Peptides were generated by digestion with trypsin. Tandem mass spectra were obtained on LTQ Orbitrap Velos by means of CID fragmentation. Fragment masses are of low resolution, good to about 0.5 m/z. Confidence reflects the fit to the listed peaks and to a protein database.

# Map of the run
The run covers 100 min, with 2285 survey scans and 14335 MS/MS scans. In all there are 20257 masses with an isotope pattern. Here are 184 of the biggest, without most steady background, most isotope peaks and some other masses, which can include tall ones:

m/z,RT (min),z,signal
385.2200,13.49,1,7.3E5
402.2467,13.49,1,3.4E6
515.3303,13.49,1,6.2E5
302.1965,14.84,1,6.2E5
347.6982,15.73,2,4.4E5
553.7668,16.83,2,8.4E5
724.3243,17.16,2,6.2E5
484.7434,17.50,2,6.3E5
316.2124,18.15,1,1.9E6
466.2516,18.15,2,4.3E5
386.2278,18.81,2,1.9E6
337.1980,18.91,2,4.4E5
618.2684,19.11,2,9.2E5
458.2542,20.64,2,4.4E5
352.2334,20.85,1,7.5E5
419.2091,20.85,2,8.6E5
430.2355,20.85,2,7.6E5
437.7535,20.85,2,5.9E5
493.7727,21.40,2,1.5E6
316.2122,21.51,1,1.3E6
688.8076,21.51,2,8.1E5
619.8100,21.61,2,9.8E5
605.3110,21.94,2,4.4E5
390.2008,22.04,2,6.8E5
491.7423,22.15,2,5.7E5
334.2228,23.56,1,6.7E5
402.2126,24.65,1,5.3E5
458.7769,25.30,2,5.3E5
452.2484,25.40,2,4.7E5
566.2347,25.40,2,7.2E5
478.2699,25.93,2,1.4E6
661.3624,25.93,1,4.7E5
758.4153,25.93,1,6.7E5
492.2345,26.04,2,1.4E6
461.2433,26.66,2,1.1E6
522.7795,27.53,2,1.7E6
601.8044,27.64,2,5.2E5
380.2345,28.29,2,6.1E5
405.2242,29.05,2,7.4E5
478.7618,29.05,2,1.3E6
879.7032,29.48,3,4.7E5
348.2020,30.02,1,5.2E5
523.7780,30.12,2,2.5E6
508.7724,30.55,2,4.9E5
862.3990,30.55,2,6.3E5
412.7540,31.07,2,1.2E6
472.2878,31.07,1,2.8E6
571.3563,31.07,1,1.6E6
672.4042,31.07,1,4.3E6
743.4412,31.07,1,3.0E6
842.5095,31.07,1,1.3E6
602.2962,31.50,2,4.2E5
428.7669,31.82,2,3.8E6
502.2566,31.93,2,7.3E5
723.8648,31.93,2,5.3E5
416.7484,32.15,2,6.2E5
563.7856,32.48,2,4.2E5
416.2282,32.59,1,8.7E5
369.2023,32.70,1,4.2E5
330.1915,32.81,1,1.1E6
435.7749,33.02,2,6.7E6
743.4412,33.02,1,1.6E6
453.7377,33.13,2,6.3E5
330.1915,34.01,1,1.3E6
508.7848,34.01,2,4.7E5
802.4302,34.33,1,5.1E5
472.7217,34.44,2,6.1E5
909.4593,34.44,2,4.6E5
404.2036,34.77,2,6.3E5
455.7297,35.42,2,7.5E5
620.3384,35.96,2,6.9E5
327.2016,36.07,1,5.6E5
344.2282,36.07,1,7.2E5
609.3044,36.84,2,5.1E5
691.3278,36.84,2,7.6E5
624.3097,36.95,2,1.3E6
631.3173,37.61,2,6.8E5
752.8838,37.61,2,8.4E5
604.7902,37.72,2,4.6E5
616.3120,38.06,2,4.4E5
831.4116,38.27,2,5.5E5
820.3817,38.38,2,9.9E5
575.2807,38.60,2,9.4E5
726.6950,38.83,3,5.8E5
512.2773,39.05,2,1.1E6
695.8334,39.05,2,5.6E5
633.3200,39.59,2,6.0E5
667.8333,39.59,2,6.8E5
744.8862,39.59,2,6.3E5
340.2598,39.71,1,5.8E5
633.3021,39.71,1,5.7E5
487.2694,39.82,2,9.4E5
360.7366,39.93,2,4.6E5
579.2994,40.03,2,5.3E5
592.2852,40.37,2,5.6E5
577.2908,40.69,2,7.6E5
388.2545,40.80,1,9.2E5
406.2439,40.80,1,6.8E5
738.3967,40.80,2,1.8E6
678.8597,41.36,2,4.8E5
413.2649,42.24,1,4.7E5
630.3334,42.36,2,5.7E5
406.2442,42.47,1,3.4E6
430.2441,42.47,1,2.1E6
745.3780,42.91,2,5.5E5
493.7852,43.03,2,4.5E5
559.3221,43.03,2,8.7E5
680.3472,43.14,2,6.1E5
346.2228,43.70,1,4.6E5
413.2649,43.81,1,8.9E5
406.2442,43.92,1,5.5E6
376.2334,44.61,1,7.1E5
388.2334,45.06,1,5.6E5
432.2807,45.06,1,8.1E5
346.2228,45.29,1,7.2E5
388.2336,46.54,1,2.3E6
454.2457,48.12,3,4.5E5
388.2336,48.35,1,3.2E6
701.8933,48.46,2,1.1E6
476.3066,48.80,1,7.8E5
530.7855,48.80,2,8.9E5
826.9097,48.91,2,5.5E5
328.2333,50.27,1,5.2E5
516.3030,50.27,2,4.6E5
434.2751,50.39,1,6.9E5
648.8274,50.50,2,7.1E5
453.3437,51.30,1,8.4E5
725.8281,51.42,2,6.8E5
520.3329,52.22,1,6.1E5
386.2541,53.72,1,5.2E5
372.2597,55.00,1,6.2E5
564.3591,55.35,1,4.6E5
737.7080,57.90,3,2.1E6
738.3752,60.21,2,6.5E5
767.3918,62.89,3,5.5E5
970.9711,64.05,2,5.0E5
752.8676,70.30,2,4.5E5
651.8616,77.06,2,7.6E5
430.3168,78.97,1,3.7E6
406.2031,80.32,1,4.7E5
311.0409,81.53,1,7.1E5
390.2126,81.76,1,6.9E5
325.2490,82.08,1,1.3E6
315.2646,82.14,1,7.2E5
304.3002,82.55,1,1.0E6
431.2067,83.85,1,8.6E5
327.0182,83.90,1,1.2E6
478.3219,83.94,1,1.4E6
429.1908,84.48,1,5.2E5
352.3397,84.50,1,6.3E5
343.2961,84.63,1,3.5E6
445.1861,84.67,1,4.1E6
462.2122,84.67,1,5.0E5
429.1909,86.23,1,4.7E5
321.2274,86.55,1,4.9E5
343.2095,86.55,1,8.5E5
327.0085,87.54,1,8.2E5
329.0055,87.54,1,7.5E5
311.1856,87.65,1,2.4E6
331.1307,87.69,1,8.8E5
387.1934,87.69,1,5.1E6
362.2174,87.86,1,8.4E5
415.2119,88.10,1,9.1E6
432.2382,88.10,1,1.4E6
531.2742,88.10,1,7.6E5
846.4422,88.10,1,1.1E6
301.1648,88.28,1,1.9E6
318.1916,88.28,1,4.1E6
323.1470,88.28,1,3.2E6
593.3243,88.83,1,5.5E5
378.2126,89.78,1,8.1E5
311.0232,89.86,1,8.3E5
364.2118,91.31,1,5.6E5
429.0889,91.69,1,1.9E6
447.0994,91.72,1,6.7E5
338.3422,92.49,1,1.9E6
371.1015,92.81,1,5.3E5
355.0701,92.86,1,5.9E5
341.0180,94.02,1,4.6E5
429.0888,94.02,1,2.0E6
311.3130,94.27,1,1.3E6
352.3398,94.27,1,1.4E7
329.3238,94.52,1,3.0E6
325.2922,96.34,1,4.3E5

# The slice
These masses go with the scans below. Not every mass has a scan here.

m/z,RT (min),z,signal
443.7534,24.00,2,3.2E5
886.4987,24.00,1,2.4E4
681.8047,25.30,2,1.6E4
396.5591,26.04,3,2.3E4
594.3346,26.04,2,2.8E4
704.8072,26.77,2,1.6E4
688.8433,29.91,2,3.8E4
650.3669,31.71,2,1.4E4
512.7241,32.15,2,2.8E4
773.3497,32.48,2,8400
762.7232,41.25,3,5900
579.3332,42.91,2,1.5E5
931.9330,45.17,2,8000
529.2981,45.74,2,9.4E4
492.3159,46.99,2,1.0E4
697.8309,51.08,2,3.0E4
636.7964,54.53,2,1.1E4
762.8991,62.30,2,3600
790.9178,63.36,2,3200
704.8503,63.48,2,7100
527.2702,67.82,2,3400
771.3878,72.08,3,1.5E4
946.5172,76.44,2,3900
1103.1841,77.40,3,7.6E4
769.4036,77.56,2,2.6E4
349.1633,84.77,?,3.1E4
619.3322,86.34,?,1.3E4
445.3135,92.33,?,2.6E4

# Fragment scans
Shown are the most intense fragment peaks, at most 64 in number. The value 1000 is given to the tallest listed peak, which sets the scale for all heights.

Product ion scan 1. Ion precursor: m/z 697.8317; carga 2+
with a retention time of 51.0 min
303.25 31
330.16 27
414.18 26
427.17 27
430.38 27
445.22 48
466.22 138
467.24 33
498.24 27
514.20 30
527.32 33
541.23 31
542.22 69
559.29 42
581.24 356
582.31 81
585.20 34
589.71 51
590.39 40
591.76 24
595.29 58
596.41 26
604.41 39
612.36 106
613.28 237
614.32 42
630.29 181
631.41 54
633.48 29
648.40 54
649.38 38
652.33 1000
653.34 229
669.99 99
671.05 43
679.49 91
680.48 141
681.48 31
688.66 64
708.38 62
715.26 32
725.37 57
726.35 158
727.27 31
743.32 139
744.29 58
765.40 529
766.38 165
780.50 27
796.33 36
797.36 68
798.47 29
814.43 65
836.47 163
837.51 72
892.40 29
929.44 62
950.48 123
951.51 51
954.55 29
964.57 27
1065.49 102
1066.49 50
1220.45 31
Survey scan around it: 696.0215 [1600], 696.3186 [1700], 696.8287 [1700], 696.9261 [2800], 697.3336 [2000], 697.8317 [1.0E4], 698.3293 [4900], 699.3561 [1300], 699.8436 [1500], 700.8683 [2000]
Leading candidate: unassigned

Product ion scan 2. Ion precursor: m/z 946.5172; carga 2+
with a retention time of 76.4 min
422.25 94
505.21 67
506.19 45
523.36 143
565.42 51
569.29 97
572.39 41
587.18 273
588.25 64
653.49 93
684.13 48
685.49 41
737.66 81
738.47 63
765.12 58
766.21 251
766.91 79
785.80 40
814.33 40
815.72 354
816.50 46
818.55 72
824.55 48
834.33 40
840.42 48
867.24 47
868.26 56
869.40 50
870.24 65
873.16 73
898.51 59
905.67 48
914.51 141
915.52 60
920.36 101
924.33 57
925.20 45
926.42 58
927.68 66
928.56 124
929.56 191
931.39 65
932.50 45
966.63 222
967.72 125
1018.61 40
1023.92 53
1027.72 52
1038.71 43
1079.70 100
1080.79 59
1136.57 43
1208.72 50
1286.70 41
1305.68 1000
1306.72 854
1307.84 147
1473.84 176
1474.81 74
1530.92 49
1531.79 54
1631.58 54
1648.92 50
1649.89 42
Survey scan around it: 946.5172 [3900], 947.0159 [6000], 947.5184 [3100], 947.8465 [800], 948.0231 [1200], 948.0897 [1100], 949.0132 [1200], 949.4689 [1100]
Leading candidate: DM(ox)VGPAPELPALLGTAVPK, 0.99
Matched peaks:
  569.29 b6-H2O
  572.39 y6
  587.18 b6
  588.25 b6 isotope
  653.49 y13++
  684.13 b7
  685.49 y7
  737.66 y15++
  766.21 y16++
  815.72 y17++
  926.42 b9
  966.63 y10
  967.72 y10 isotope
  1079.70 y11
  1080.79 y11 isotope
  1208.72 y12
  1305.68 y13
  1306.72 y13 isotope
  1473.84 y15
  1474.81 y15 isotope
  1530.92 y16
  1531.79 b16-H2O
  1648.92 b17
  1649.89 b17 isotope

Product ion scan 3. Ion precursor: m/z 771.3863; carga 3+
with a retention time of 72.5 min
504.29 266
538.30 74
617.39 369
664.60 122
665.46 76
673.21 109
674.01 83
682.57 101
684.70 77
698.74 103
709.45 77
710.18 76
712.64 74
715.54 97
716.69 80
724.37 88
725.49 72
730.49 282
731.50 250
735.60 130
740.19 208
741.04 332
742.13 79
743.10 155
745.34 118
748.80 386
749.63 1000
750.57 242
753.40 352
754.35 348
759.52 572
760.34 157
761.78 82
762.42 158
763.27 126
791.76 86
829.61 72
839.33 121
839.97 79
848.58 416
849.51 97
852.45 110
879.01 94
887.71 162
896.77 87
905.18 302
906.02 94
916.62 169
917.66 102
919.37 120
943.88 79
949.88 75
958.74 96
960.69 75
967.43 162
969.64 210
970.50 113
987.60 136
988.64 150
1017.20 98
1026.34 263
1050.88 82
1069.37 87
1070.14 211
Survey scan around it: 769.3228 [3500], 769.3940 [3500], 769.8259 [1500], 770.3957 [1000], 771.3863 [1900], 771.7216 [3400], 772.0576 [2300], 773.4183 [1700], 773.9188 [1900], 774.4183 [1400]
Leading candidate: DSWVHGAVDPSSGTSVLLEISR, 0.99
Matched peaks:
  504.29 y4
  617.39 y5
  730.49 y6
  753.40 b7
  829.61 y7
  848.58 b17++
  852.45 b8
  905.18 b18++
  916.62 y8
  917.66 y8 isotope
  960.69 b19-H2O++
  967.43 b9
  969.64 b19++
  1017.20 b20-H2O++
  1026.34 b20++

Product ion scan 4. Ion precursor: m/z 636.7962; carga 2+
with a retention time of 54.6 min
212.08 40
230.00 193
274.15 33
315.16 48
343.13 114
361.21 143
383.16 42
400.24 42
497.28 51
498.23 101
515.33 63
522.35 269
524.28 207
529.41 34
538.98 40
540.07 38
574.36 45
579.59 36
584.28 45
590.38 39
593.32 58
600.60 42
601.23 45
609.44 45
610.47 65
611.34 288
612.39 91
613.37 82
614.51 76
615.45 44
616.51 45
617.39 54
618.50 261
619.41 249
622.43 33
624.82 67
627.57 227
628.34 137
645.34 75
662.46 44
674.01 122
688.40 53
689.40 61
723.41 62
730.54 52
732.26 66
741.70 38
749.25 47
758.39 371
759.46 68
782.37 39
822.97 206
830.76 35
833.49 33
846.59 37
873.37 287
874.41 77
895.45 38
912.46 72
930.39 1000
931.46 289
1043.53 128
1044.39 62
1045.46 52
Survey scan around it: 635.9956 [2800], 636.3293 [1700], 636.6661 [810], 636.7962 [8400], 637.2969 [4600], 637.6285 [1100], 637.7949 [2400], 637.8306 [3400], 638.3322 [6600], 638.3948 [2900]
Leading candidate: DNIGDFSYSVR, 0.99
Matched peaks:
  212.08 b2-H2O
  230.00 b2
  274.15 y2
  315.16 a3
  343.13 b3
  361.21 y3
  383.16 b4-NH3
  400.24 b4
  497.28 b5-H2O
  498.23 b5-NH3
  515.33 b5
  522.35 y9++
  524.28 y4
  593.32 y5-H2O
  611.34 y5
  612.39 y5 isotope
  627.57 p-H2O++
  645.34 b6-NH3
  732.26 b7-NH3
  749.25 b7
  758.39 y6
  759.46 y6 isotope
  873.37 y7
  874.41 y7 isotope
  930.39 y8
  931.46 y8 isotope
  1043.53 y9
  1044.39 y9 isotope

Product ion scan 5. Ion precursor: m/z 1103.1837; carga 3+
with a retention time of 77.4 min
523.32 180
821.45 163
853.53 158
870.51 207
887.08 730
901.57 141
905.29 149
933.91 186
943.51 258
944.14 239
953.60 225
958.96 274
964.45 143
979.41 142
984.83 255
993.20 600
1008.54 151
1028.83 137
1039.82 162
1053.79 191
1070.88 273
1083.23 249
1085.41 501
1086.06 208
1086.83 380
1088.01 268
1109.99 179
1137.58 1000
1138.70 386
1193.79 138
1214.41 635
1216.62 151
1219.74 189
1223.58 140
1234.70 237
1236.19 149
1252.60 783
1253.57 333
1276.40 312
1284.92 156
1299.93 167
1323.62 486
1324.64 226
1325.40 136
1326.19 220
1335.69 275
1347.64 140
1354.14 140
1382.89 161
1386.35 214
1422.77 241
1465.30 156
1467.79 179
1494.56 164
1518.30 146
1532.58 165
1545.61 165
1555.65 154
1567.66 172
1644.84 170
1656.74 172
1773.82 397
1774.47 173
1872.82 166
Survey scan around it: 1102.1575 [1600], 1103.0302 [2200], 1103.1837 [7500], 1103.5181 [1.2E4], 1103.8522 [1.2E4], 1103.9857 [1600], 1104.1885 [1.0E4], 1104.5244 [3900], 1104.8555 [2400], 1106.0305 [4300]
Leading candidate: FLLYTNENQDNYQELVADPSTITDSNFR, 0.90
Matched peaks:
  523.32 y4
  887.08 b14++
  943.51 b15++
  953.60 y8
  993.20 b16++
  1028.83 b17++
  1086.06 b18++
  1137.58 y10
  1138.70 y10 isotope
  1214.41 y21++
  1219.74 b21-H2O++
  1252.60 y11
  1253.57 y11 isotope
  1276.40 b22-H2O++
  1323.62 y12
  1324.64 y12 isotope
  1335.69 y23++ or b23++
  1386.35 y24++
  1422.77 y13
  1467.79 y25++

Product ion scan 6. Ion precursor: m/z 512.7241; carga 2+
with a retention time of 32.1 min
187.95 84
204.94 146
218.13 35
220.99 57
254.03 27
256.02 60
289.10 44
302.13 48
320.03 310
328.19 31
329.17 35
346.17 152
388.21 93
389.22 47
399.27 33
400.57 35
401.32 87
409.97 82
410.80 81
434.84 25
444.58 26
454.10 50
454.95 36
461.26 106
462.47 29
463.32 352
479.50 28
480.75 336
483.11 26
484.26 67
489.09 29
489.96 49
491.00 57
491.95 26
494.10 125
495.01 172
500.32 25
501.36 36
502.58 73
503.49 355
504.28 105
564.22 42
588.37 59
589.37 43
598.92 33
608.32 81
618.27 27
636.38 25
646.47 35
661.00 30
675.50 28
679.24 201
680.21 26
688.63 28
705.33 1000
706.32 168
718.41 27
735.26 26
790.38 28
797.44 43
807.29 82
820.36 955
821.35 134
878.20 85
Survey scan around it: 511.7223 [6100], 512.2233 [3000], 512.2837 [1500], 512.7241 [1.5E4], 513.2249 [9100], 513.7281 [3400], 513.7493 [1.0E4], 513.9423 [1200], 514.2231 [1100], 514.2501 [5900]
Leading candidate: GM(ox)DPFDQAK, 0.99
Matched peaks:
  204.94 b2
  218.13 y2
  302.13 b3-H2O
  320.03 b3
  328.19 y3-H2O
  329.17 y3-NH3
  346.17 y3
  461.26 y4
  503.49 p-H2O++
  564.22 b5
  608.32 y5
  679.24 b6
  680.21 b6 isotope
  705.33 y6
  706.32 y6 isotope
  807.29 b7
  820.36 y7
  821.35 y7 isotope
  878.20 b8

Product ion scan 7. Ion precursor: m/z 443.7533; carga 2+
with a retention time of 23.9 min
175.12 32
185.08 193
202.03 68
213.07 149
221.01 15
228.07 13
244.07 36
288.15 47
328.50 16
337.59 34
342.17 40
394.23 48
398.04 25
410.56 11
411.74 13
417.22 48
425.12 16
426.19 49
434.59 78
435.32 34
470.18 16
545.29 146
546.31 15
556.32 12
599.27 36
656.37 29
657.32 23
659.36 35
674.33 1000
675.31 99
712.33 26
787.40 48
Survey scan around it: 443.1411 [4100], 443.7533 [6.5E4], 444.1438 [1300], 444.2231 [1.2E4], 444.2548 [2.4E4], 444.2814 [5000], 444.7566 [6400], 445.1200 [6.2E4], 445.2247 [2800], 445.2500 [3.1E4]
Leading candidate: VIEQEIR, 0.95
Matched peaks:
  175.12 y1
  185.08 a2
  213.07 b2
  288.15 y2
  337.59 y5++
  342.17 b3
  394.23 y6++
  417.22 y3
  470.18 b4
  545.29 y4
  546.31 y4 isotope
  599.27 b5
  656.37 y5-H2O
  674.33 y5
  675.31 y5 isotope
  712.33 b6
  787.40 y6

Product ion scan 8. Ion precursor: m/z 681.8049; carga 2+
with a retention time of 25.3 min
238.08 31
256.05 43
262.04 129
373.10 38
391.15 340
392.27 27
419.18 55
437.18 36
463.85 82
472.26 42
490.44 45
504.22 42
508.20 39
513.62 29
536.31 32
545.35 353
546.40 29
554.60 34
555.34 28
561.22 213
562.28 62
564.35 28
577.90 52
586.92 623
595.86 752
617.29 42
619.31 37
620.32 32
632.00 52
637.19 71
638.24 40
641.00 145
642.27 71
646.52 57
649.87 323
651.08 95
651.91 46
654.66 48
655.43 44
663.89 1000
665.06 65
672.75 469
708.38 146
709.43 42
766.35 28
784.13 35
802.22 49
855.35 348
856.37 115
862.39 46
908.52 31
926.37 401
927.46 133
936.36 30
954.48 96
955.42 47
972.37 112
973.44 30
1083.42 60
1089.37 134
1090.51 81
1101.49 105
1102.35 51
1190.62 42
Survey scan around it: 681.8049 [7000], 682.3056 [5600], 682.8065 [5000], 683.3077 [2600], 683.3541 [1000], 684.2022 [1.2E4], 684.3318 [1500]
Leading candidate: ATTYAM(ox)M(ox)GIESR, 0.99
Matched peaks:
  256.05 b3-H2O
  262.04 y2
  373.10 y3-H2O
  391.15 y3
  392.27 y3 isotope
  419.18 b4-H2O
  437.18 b4
  463.85 y8++
  504.22 y4
  508.20 b5
  545.35 y9++
  561.22 y5
  562.28 y5 isotope
  586.92 y10-H2O++
  595.86 y10++
  637.19 b6-H2O
  672.75 p-H2O++
  708.38 y6
  709.43 y6 isotope
  802.22 b7
  855.35 y7
  856.37 y7 isotope
  926.37 y8
  927.46 y8 isotope
  954.48 b9-H2O
  955.42 b9-H2O isotope
  972.37 b9
  973.44 b9 isotope
  1083.42 b10-H2O
  1089.37 y9
  1090.51 y9 isotope
  1101.49 b10
  1102.35 b10 isotope
  1190.62 y10

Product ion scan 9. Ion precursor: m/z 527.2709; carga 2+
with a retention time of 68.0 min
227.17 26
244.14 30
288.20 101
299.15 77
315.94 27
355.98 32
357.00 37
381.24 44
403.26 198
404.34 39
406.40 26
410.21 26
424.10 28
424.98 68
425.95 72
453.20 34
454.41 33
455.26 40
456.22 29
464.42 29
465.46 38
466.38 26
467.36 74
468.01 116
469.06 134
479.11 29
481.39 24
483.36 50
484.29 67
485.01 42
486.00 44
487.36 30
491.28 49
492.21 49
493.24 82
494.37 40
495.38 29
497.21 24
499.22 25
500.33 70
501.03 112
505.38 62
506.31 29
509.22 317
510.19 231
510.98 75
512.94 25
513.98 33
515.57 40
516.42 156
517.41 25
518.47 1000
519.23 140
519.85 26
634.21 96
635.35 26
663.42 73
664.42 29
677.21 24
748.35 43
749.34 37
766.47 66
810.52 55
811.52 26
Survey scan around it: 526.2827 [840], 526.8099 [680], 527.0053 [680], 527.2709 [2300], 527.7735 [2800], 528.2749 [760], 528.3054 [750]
Leading candidate: QDFFIDLR, 0.85; or something unlisted, 0.15
Matched peaks:
  227.17 b2-NH3
  244.14 b2
  288.20 y2
  403.26 y3
  404.34 y3 isotope
  516.42 y4
  517.41 y4 isotope
  518.47 p-H2O++
  663.42 y5
  664.42 y5 isotope
  748.35 b6-H2O
  766.47 b6
  810.52 y6
  811.52 y6 isotope

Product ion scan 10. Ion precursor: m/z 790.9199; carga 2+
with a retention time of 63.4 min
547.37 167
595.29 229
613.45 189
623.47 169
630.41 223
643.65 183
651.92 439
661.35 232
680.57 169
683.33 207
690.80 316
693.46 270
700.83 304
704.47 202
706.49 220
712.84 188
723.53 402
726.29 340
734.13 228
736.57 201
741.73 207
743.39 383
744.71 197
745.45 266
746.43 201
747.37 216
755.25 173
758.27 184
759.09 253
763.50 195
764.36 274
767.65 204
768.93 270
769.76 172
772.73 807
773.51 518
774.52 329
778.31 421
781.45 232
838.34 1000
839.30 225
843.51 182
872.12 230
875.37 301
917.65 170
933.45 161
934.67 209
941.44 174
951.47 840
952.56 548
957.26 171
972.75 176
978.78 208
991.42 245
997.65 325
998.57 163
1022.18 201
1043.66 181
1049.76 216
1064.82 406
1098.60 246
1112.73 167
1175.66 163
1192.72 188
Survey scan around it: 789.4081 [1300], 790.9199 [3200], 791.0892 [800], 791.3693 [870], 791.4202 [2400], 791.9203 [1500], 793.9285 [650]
Leading candidate: IFQQLLDQGDIYK, 0.99
Matched peaks:
  595.29 y5
  613.45 b5-NH3
  630.41 b5
  723.53 y6
  743.39 b6
  838.34 y7
  839.30 y7 isotope
  951.47 y8
  952.56 y8 isotope
  1043.66 b9
  1064.82 y9
  1192.72 y10

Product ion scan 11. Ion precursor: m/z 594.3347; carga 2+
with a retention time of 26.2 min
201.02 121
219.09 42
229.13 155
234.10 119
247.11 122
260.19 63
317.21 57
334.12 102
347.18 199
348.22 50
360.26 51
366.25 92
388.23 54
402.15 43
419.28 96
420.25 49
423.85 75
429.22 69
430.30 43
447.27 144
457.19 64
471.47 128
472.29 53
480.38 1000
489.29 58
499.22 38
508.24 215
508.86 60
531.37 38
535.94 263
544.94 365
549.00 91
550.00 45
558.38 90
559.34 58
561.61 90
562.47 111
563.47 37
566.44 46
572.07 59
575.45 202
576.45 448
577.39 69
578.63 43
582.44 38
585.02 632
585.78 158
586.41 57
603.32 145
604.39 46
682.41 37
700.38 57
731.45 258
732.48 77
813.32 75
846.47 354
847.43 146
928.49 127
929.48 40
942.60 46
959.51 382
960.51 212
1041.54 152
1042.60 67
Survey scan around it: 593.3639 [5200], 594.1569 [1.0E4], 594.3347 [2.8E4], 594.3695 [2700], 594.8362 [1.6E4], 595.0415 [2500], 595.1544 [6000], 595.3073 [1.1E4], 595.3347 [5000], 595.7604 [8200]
Leading candidate: VEIDKNTGAIK, 0.99
Matched peaks:
  201.02 a2
  229.13 b2
  260.19 y2
  366.25 y7++
  388.23 y4
  423.85 y8++
  429.22 a4
  457.19 b4
  480.38 y9++
  489.29 y5
  535.94 y10-H2O++
  544.94 y10++
  585.02 p-H2O++
  603.32 y6
  604.39 y6 isotope
  682.41 b6-NH3
  731.45 y7
  732.48 y7 isotope
  846.47 y8
  847.43 y8 isotope
  928.49 b9
  929.48 b9 isotope
  942.60 y9-NH3
  959.51 y9
  960.51 y9 isotope
  1041.54 b10
  1042.60 b10 isotope

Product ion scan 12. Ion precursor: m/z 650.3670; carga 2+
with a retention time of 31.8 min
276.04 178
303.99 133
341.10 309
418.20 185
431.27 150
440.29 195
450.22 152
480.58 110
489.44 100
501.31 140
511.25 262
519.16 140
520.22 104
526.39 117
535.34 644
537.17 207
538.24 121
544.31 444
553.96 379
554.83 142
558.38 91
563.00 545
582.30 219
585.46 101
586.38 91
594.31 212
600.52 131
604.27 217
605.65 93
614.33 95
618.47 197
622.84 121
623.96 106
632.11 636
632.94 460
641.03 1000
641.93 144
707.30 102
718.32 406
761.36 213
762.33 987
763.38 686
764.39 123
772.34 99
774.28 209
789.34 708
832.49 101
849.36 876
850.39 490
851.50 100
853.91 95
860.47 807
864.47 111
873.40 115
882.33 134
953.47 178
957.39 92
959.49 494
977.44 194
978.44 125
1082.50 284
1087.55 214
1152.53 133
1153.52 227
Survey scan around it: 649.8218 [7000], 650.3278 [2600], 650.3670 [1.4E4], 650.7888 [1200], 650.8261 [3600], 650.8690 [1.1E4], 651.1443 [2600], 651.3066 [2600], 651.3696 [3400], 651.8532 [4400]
Leading candidate: VIQVAANSVAEAK, 0.99
Matched peaks:
  341.10 b3
  418.20 y4
  440.29 b4
  511.25 b5
  544.31 y11++
  582.30 b6
  604.27 y6
  641.03 p-H2O++
  718.32 y7
  772.34 y8-NH3
  789.34 y8
  860.47 y9
  864.47 b9-H2O
  882.33 b9
  953.47 b10
  959.49 y10
  1082.50 b11
  1087.55 y11
  1153.52 b12

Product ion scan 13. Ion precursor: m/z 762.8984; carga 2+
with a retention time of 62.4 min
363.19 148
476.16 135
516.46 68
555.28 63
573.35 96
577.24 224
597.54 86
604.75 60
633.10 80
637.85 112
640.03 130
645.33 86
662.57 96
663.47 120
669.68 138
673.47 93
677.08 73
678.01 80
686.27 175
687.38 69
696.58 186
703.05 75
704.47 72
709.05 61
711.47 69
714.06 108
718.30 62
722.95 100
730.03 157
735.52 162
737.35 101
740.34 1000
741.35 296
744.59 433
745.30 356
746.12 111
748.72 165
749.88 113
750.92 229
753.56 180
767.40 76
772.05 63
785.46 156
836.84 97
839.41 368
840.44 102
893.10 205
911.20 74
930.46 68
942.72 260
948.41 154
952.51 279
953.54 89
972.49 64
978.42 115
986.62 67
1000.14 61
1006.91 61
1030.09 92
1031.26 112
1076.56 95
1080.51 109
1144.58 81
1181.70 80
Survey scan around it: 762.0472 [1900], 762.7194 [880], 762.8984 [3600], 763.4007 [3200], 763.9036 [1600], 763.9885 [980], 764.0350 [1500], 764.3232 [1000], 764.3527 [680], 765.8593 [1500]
Leading candidate: VDETQLVYTITSR, 0.99
Matched peaks:
  363.19 y3
  476.16 y4
  555.28 b5-H2O
  573.35 b5
  577.24 y5
  686.27 b6
  687.38 b6 isotope
  740.34 y6
  741.35 y6 isotope
  767.40 b7-H2O
  785.46 b7
  839.41 y7
  840.44 y7 isotope
  930.46 b8-H2O
  948.41 b8
  952.51 y8
  953.54 y8 isotope
  1080.51 y9
  1144.58 b10-H2O
  1181.70 y10

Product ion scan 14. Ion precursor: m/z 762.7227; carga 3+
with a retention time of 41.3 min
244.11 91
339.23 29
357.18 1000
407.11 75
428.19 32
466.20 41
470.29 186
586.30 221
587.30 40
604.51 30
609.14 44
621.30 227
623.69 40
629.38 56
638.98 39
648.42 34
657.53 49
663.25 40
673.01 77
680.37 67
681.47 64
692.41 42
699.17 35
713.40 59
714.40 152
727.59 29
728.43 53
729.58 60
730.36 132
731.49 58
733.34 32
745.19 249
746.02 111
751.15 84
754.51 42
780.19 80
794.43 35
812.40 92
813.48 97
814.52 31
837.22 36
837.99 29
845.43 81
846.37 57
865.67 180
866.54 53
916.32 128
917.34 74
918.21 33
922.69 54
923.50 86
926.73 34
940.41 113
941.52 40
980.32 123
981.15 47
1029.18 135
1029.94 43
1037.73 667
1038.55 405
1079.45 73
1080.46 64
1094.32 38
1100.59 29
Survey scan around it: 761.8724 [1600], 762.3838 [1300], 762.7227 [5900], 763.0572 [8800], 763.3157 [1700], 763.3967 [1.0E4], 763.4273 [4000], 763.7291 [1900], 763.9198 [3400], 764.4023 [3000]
Leading candidate: unidentified

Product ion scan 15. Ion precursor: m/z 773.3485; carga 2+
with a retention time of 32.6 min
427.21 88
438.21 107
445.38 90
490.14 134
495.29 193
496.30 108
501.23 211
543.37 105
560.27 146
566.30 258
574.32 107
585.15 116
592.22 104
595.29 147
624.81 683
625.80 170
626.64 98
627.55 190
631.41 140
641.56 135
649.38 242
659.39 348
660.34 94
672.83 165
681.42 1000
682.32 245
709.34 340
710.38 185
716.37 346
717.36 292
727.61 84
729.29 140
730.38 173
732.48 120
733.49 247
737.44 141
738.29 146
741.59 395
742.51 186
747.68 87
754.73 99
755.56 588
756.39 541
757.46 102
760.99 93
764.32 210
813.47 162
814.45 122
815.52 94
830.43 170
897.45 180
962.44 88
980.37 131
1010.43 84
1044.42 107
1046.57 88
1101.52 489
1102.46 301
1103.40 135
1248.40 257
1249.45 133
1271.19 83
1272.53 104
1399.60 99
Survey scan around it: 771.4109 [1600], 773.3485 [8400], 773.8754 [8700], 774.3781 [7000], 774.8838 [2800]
Leading candidate: ALIM(ox)GM(ox)DSEAGYQK, 0.99
Matched peaks:
  427.21 b4-H2O
  438.21 y3
  445.38 b4
  495.29 y4
  566.30 y5
  624.81 y11++
  631.41 b6-H2O
  649.38 b6
  681.42 y12++
  764.32 b7
  897.45 y8
  962.44 b9-H2O
  980.37 b9
  1044.42 y9
  1101.52 y10
  1102.46 y10 isotope
  1248.40 y11
  1249.45 y11 isotope
  1399.60 b13

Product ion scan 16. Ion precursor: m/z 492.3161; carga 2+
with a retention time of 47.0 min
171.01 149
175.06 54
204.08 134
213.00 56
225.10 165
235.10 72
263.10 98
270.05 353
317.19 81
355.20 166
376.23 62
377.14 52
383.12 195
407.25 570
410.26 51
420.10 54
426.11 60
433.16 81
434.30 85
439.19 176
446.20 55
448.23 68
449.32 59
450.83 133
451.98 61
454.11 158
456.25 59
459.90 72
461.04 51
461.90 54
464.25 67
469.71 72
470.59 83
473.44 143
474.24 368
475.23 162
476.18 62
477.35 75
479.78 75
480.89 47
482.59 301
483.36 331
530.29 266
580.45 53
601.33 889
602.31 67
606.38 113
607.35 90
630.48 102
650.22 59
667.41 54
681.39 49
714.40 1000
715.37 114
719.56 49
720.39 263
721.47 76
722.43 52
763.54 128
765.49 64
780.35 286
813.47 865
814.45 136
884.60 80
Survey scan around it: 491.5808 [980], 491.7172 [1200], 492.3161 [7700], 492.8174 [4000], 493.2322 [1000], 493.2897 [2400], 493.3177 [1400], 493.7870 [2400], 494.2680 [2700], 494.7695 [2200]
Leading candidate: VAVIANVLGK, 0.99
Matched peaks:
  171.01 b2
  204.08 y2
  270.05 b3
  317.19 y3
  355.20 a4
  383.12 b4
  407.25 y8++
  454.11 b5
  483.36 p-H2O++
  530.29 y5
  601.33 y6
  602.31 y6 isotope
  650.22 b7-NH3
  667.41 b7
  714.40 y7
  715.37 y7 isotope
  780.35 b8
  813.47 y8
  814.45 y8 isotope
  884.60 y9

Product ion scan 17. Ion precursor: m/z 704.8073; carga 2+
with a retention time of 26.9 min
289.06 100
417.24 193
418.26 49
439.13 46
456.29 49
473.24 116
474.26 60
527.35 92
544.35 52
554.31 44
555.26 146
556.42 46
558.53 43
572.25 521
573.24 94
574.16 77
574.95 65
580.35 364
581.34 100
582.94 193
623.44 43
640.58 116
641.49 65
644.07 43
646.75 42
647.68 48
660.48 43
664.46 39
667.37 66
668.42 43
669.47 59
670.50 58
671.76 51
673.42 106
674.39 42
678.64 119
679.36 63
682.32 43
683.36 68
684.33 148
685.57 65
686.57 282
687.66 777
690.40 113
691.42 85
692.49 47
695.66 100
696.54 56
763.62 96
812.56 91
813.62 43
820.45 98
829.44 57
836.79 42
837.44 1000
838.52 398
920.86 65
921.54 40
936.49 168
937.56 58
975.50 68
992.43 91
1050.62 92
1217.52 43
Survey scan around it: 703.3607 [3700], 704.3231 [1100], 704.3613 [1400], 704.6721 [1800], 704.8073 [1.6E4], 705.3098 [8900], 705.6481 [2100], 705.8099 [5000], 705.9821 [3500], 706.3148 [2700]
Leading candidate: DENNVEQYQNR, 0.99
Matched peaks:
  289.06 y2
  417.24 y3
  418.26 y3 isotope
  456.29 b4-NH3
  473.24 b4
  544.35 a5
  554.31 b5-H2O
  555.26 b5-NH3
  556.42 b5-NH3 isotope
  572.25 b5
  573.24 b5 isotope
  580.35 y4
  581.34 y4 isotope
  582.94 y9++
  683.36 b6-H2O
  684.33 b6-NH3
  690.40 y5-H2O
  695.66 p-H2O++
  820.45 y6-NH3
  829.44 b7
  837.44 y6
  838.52 y6 isotope
  936.49 y7
  937.56 y7 isotope
  975.50 b8-NH3
  992.43 b8
  1050.62 y8
  1217.52 b10-NH3

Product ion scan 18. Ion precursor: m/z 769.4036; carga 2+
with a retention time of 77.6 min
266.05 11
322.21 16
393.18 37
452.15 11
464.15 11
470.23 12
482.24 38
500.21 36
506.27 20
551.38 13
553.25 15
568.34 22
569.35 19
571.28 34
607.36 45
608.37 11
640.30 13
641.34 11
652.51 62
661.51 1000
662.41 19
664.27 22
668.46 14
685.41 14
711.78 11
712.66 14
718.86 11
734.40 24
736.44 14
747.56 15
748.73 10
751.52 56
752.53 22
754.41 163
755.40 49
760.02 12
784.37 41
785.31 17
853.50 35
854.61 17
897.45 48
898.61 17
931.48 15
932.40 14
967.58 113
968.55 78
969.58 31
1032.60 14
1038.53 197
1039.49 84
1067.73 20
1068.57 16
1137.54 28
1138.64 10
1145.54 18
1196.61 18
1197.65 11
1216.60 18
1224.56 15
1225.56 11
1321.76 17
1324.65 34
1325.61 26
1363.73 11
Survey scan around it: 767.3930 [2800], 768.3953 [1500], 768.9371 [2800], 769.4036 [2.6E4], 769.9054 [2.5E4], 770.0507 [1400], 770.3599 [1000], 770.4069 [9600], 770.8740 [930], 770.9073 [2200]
Leading candidate: TDPSVANVFTLAFR, 0.99
Matched peaks:
  393.18 y3
  482.24 b5-H2O
  500.21 b5
  506.27 y4
  571.28 b6
  607.36 y5
  608.37 y5 isotope
  652.51 y12-H2O++
  661.51 y12++
  754.41 y6
  755.40 y6 isotope
  784.37 b8
  785.31 b8 isotope
  853.50 y7
  854.61 y7 isotope
  967.58 y8
  968.55 y8 isotope
  1038.53 y9
  1039.49 y9 isotope
  1137.54 y10
  1138.64 y10 isotope

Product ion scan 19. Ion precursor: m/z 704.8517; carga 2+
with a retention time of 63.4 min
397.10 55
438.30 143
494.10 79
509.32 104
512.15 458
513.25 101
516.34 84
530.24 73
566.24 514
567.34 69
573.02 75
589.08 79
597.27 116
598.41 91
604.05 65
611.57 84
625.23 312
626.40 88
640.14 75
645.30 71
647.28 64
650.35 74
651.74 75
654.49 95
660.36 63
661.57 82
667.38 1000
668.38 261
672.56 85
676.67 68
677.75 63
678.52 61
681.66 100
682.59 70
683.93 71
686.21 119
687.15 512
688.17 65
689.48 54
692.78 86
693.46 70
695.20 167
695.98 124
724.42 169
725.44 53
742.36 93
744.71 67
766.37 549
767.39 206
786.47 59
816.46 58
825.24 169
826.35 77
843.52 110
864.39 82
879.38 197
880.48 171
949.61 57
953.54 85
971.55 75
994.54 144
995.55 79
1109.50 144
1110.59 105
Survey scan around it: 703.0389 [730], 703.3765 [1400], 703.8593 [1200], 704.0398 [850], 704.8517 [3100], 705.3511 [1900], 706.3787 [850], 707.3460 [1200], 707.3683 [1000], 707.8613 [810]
Leading candidate: EGIDDLVTGAYQK, 0.99
Matched peaks:
  397.10 b4-H2O
  438.30 y3
  509.32 y4
  512.15 b5-H2O
  513.25 b5-H2O isotope
  530.24 b5
  566.24 y5
  567.34 y5 isotope
  625.23 b6-H2O
  626.40 b6-H2O isotope
  650.35 y6-NH3
  667.38 y6
  668.38 y6 isotope
  724.42 b7-H2O
  725.44 b7-H2O isotope
  742.36 b7
  766.37 y7
  767.39 y7 isotope
  843.52 b8
  879.38 y8
  953.54 b10-H2O
  971.55 b10
  994.54 y9
  995.55 y9 isotope
  1109.50 y10
  1110.59 y10 isotope

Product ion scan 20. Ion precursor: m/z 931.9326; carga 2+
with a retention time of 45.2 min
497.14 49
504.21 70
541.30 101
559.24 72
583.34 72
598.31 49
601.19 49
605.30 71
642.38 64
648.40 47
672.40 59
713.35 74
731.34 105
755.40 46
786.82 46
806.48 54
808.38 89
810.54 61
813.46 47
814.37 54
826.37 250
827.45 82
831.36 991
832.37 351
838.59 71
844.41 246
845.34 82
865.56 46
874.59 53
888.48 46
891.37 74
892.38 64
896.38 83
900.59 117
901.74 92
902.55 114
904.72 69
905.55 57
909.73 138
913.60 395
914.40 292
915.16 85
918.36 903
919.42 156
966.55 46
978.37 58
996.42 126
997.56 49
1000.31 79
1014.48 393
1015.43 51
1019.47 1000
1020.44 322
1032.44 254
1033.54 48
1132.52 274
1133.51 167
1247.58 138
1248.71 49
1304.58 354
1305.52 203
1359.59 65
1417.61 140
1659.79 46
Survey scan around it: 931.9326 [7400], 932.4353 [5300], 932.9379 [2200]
Leading candidate: ATASDLGDITSPETNDAGK, 0.99
Matched peaks:
  504.21 y5
  541.30 b6-H2O
  559.24 b6
  598.31 b7-H2O
  605.30 y6
  713.35 b8-H2O
  731.34 b8
  810.54 y16++
  813.46 y8-H2O
  814.37 y8-NH3
  826.37 b9-H2O
  827.45 b9-H2O isotope
  831.36 y8
  832.37 y8 isotope
  844.41 b9
  845.34 b9 isotope
  896.38 y18++
  918.36 y9
  919.42 y9 isotope
  1014.48 b11-H2O
  1015.43 b11-H2O isotope
  1019.47 y10
  1020.44 y10 isotope
  1032.44 b11
  1033.54 b11 isotope
  1132.52 y11
  1133.51 y11 isotope
  1247.58 y12
  1248.71 y12 isotope
  1304.58 y13
  1305.52 y13 isotope
  1359.59 b14
  1417.61 y14
  1659.79 b17

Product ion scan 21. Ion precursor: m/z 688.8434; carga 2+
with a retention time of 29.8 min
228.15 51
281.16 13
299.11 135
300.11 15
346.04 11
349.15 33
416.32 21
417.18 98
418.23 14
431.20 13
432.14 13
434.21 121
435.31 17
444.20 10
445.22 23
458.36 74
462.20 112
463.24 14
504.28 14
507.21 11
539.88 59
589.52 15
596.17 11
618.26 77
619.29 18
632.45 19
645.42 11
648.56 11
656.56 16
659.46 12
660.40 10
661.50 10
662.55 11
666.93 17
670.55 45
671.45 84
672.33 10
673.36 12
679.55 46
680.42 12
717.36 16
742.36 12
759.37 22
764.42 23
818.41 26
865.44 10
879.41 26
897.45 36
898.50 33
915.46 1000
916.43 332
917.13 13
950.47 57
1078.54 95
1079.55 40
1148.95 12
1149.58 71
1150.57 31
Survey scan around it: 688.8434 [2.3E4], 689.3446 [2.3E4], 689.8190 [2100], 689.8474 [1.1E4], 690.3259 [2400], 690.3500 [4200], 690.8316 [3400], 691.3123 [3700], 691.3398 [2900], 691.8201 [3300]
Leading candidate: LNAYPTVNDQNK, 0.99
Matched peaks:
  228.15 b2
  299.11 b3
  434.21 a4
  445.22 b4-NH3
  458.36 y8++
  462.20 b4
  463.24 b4 isotope
  539.88 y9++
  618.26 y5
  619.29 y5 isotope
  759.37 b7
  818.41 y7
  897.45 y8-H2O
  915.46 y8
  916.43 y8 isotope
  1078.54 y9
  1079.55 y9 isotope
  1149.58 y10
  1150.57 y10 isotope

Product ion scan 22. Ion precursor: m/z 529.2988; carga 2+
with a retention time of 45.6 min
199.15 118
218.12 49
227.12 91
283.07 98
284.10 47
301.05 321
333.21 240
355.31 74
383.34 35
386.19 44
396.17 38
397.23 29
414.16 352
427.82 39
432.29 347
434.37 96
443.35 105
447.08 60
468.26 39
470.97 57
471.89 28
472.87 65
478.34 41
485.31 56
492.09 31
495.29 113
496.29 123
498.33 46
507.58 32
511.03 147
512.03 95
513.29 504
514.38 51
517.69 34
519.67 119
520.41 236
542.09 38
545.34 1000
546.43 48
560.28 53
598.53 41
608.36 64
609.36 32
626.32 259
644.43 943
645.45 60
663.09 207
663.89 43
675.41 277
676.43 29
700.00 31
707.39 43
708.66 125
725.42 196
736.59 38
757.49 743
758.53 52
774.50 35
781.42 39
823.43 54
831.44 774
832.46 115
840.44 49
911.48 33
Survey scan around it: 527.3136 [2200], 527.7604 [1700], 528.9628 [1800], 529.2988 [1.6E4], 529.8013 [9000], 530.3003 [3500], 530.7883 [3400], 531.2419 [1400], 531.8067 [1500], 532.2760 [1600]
Leading candidate: DGQLVIVDAK, 0.99
Matched peaks:
  218.12 y2
  283.07 b3-H2O
  301.05 b3
  333.21 y3
  386.19 a4
  396.17 b4-H2O
  414.16 b4
  432.29 y4
  434.37 y8-H2O++
  443.35 y8++
  485.31 a5
  495.29 b5-H2O
  496.29 b5-NH3
  513.29 b5
  514.38 b5 isotope
  520.41 p-H2O++
  545.34 y5
  546.43 y5 isotope
  608.36 b6-H2O
  626.32 b6
  644.43 y6
  645.45 y6 isotope
  707.39 b7-H2O
  725.42 b7
  757.49 y7
  758.53 y7 isotope
  823.43 b8-NH3
  840.44 b8
  911.48 b9

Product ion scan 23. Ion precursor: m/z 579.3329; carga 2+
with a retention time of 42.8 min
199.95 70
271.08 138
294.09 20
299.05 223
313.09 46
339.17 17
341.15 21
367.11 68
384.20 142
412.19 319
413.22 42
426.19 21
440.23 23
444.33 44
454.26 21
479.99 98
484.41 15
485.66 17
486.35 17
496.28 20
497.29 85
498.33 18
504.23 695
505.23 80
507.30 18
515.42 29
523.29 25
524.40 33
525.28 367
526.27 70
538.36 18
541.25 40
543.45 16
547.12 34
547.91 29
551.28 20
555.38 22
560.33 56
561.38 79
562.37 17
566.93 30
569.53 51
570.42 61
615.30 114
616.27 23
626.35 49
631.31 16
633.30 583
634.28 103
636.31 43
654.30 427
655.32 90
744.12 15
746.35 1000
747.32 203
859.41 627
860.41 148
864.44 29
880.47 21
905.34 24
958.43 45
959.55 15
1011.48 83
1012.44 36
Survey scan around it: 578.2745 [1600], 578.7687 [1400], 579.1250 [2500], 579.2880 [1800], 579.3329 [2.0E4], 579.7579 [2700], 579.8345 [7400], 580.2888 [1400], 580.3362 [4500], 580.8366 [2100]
Leading candidate: AGAVILEPIM(ox)K, 0.99
Matched peaks:
  199.95 b3
  271.08 a4
  294.09 y2
  299.05 b4
  384.20 a5
  412.19 b5
  413.22 b5 isotope
  479.99 y8++
  497.29 a6
  504.23 y4
  505.23 y4 isotope
  507.30 b6-H2O
  515.42 y9++
  525.28 b6
  526.27 b6 isotope
  570.42 p-H2O++
  615.30 y5-H2O
  626.35 a7
  633.30 y5
  634.28 y5 isotope
  636.31 b7-H2O
  654.30 b7
  655.32 b7 isotope
  746.35 y6
  747.32 y6 isotope
  859.41 y7
  860.41 y7 isotope
  864.44 b9
  958.43 y8
  959.55 y8 isotope
  1011.48 b10

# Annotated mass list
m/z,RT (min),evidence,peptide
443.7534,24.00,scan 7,VIEQEIR
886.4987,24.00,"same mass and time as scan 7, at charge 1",VIEQEIR
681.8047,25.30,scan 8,ATTYAM(ox)M(ox)GIESR
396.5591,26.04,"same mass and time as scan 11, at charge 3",VEIDKNTGAIK
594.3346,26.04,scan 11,VEIDKNTGAIK
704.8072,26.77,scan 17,DENNVEQYQNR
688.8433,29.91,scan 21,LNAYPTVNDQNK
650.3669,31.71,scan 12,VIQVAANSVAEAK
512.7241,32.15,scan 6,GM(ox)DPFDQAK
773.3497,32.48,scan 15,ALIM(ox)GM(ox)DSEAGYQK
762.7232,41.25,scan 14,unknown
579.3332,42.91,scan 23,AGAVILEPIM(ox)K
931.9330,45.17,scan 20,ATASDLGDITSPETNDAGK
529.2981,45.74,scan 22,DGQLVIVDAK
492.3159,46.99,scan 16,VAVIANVLGK
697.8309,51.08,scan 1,unknown
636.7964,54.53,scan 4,DNIGDFSYSVR
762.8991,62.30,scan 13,VDETQLVYTITSR
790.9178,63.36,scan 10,IFQQLLDQGDIYK
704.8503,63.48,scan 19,EGIDDLVTGAYQK
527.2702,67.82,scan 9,QDFFIDLR
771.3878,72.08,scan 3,DSWVHGAVDPSSGTSVLLEISR
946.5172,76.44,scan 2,DM(ox)VGPAPELPALLGTAVPK
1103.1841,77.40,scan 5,FLLYTNENQDNYQELVADPSTITDSNFR
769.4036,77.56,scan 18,TDPSVANVFTLAFR
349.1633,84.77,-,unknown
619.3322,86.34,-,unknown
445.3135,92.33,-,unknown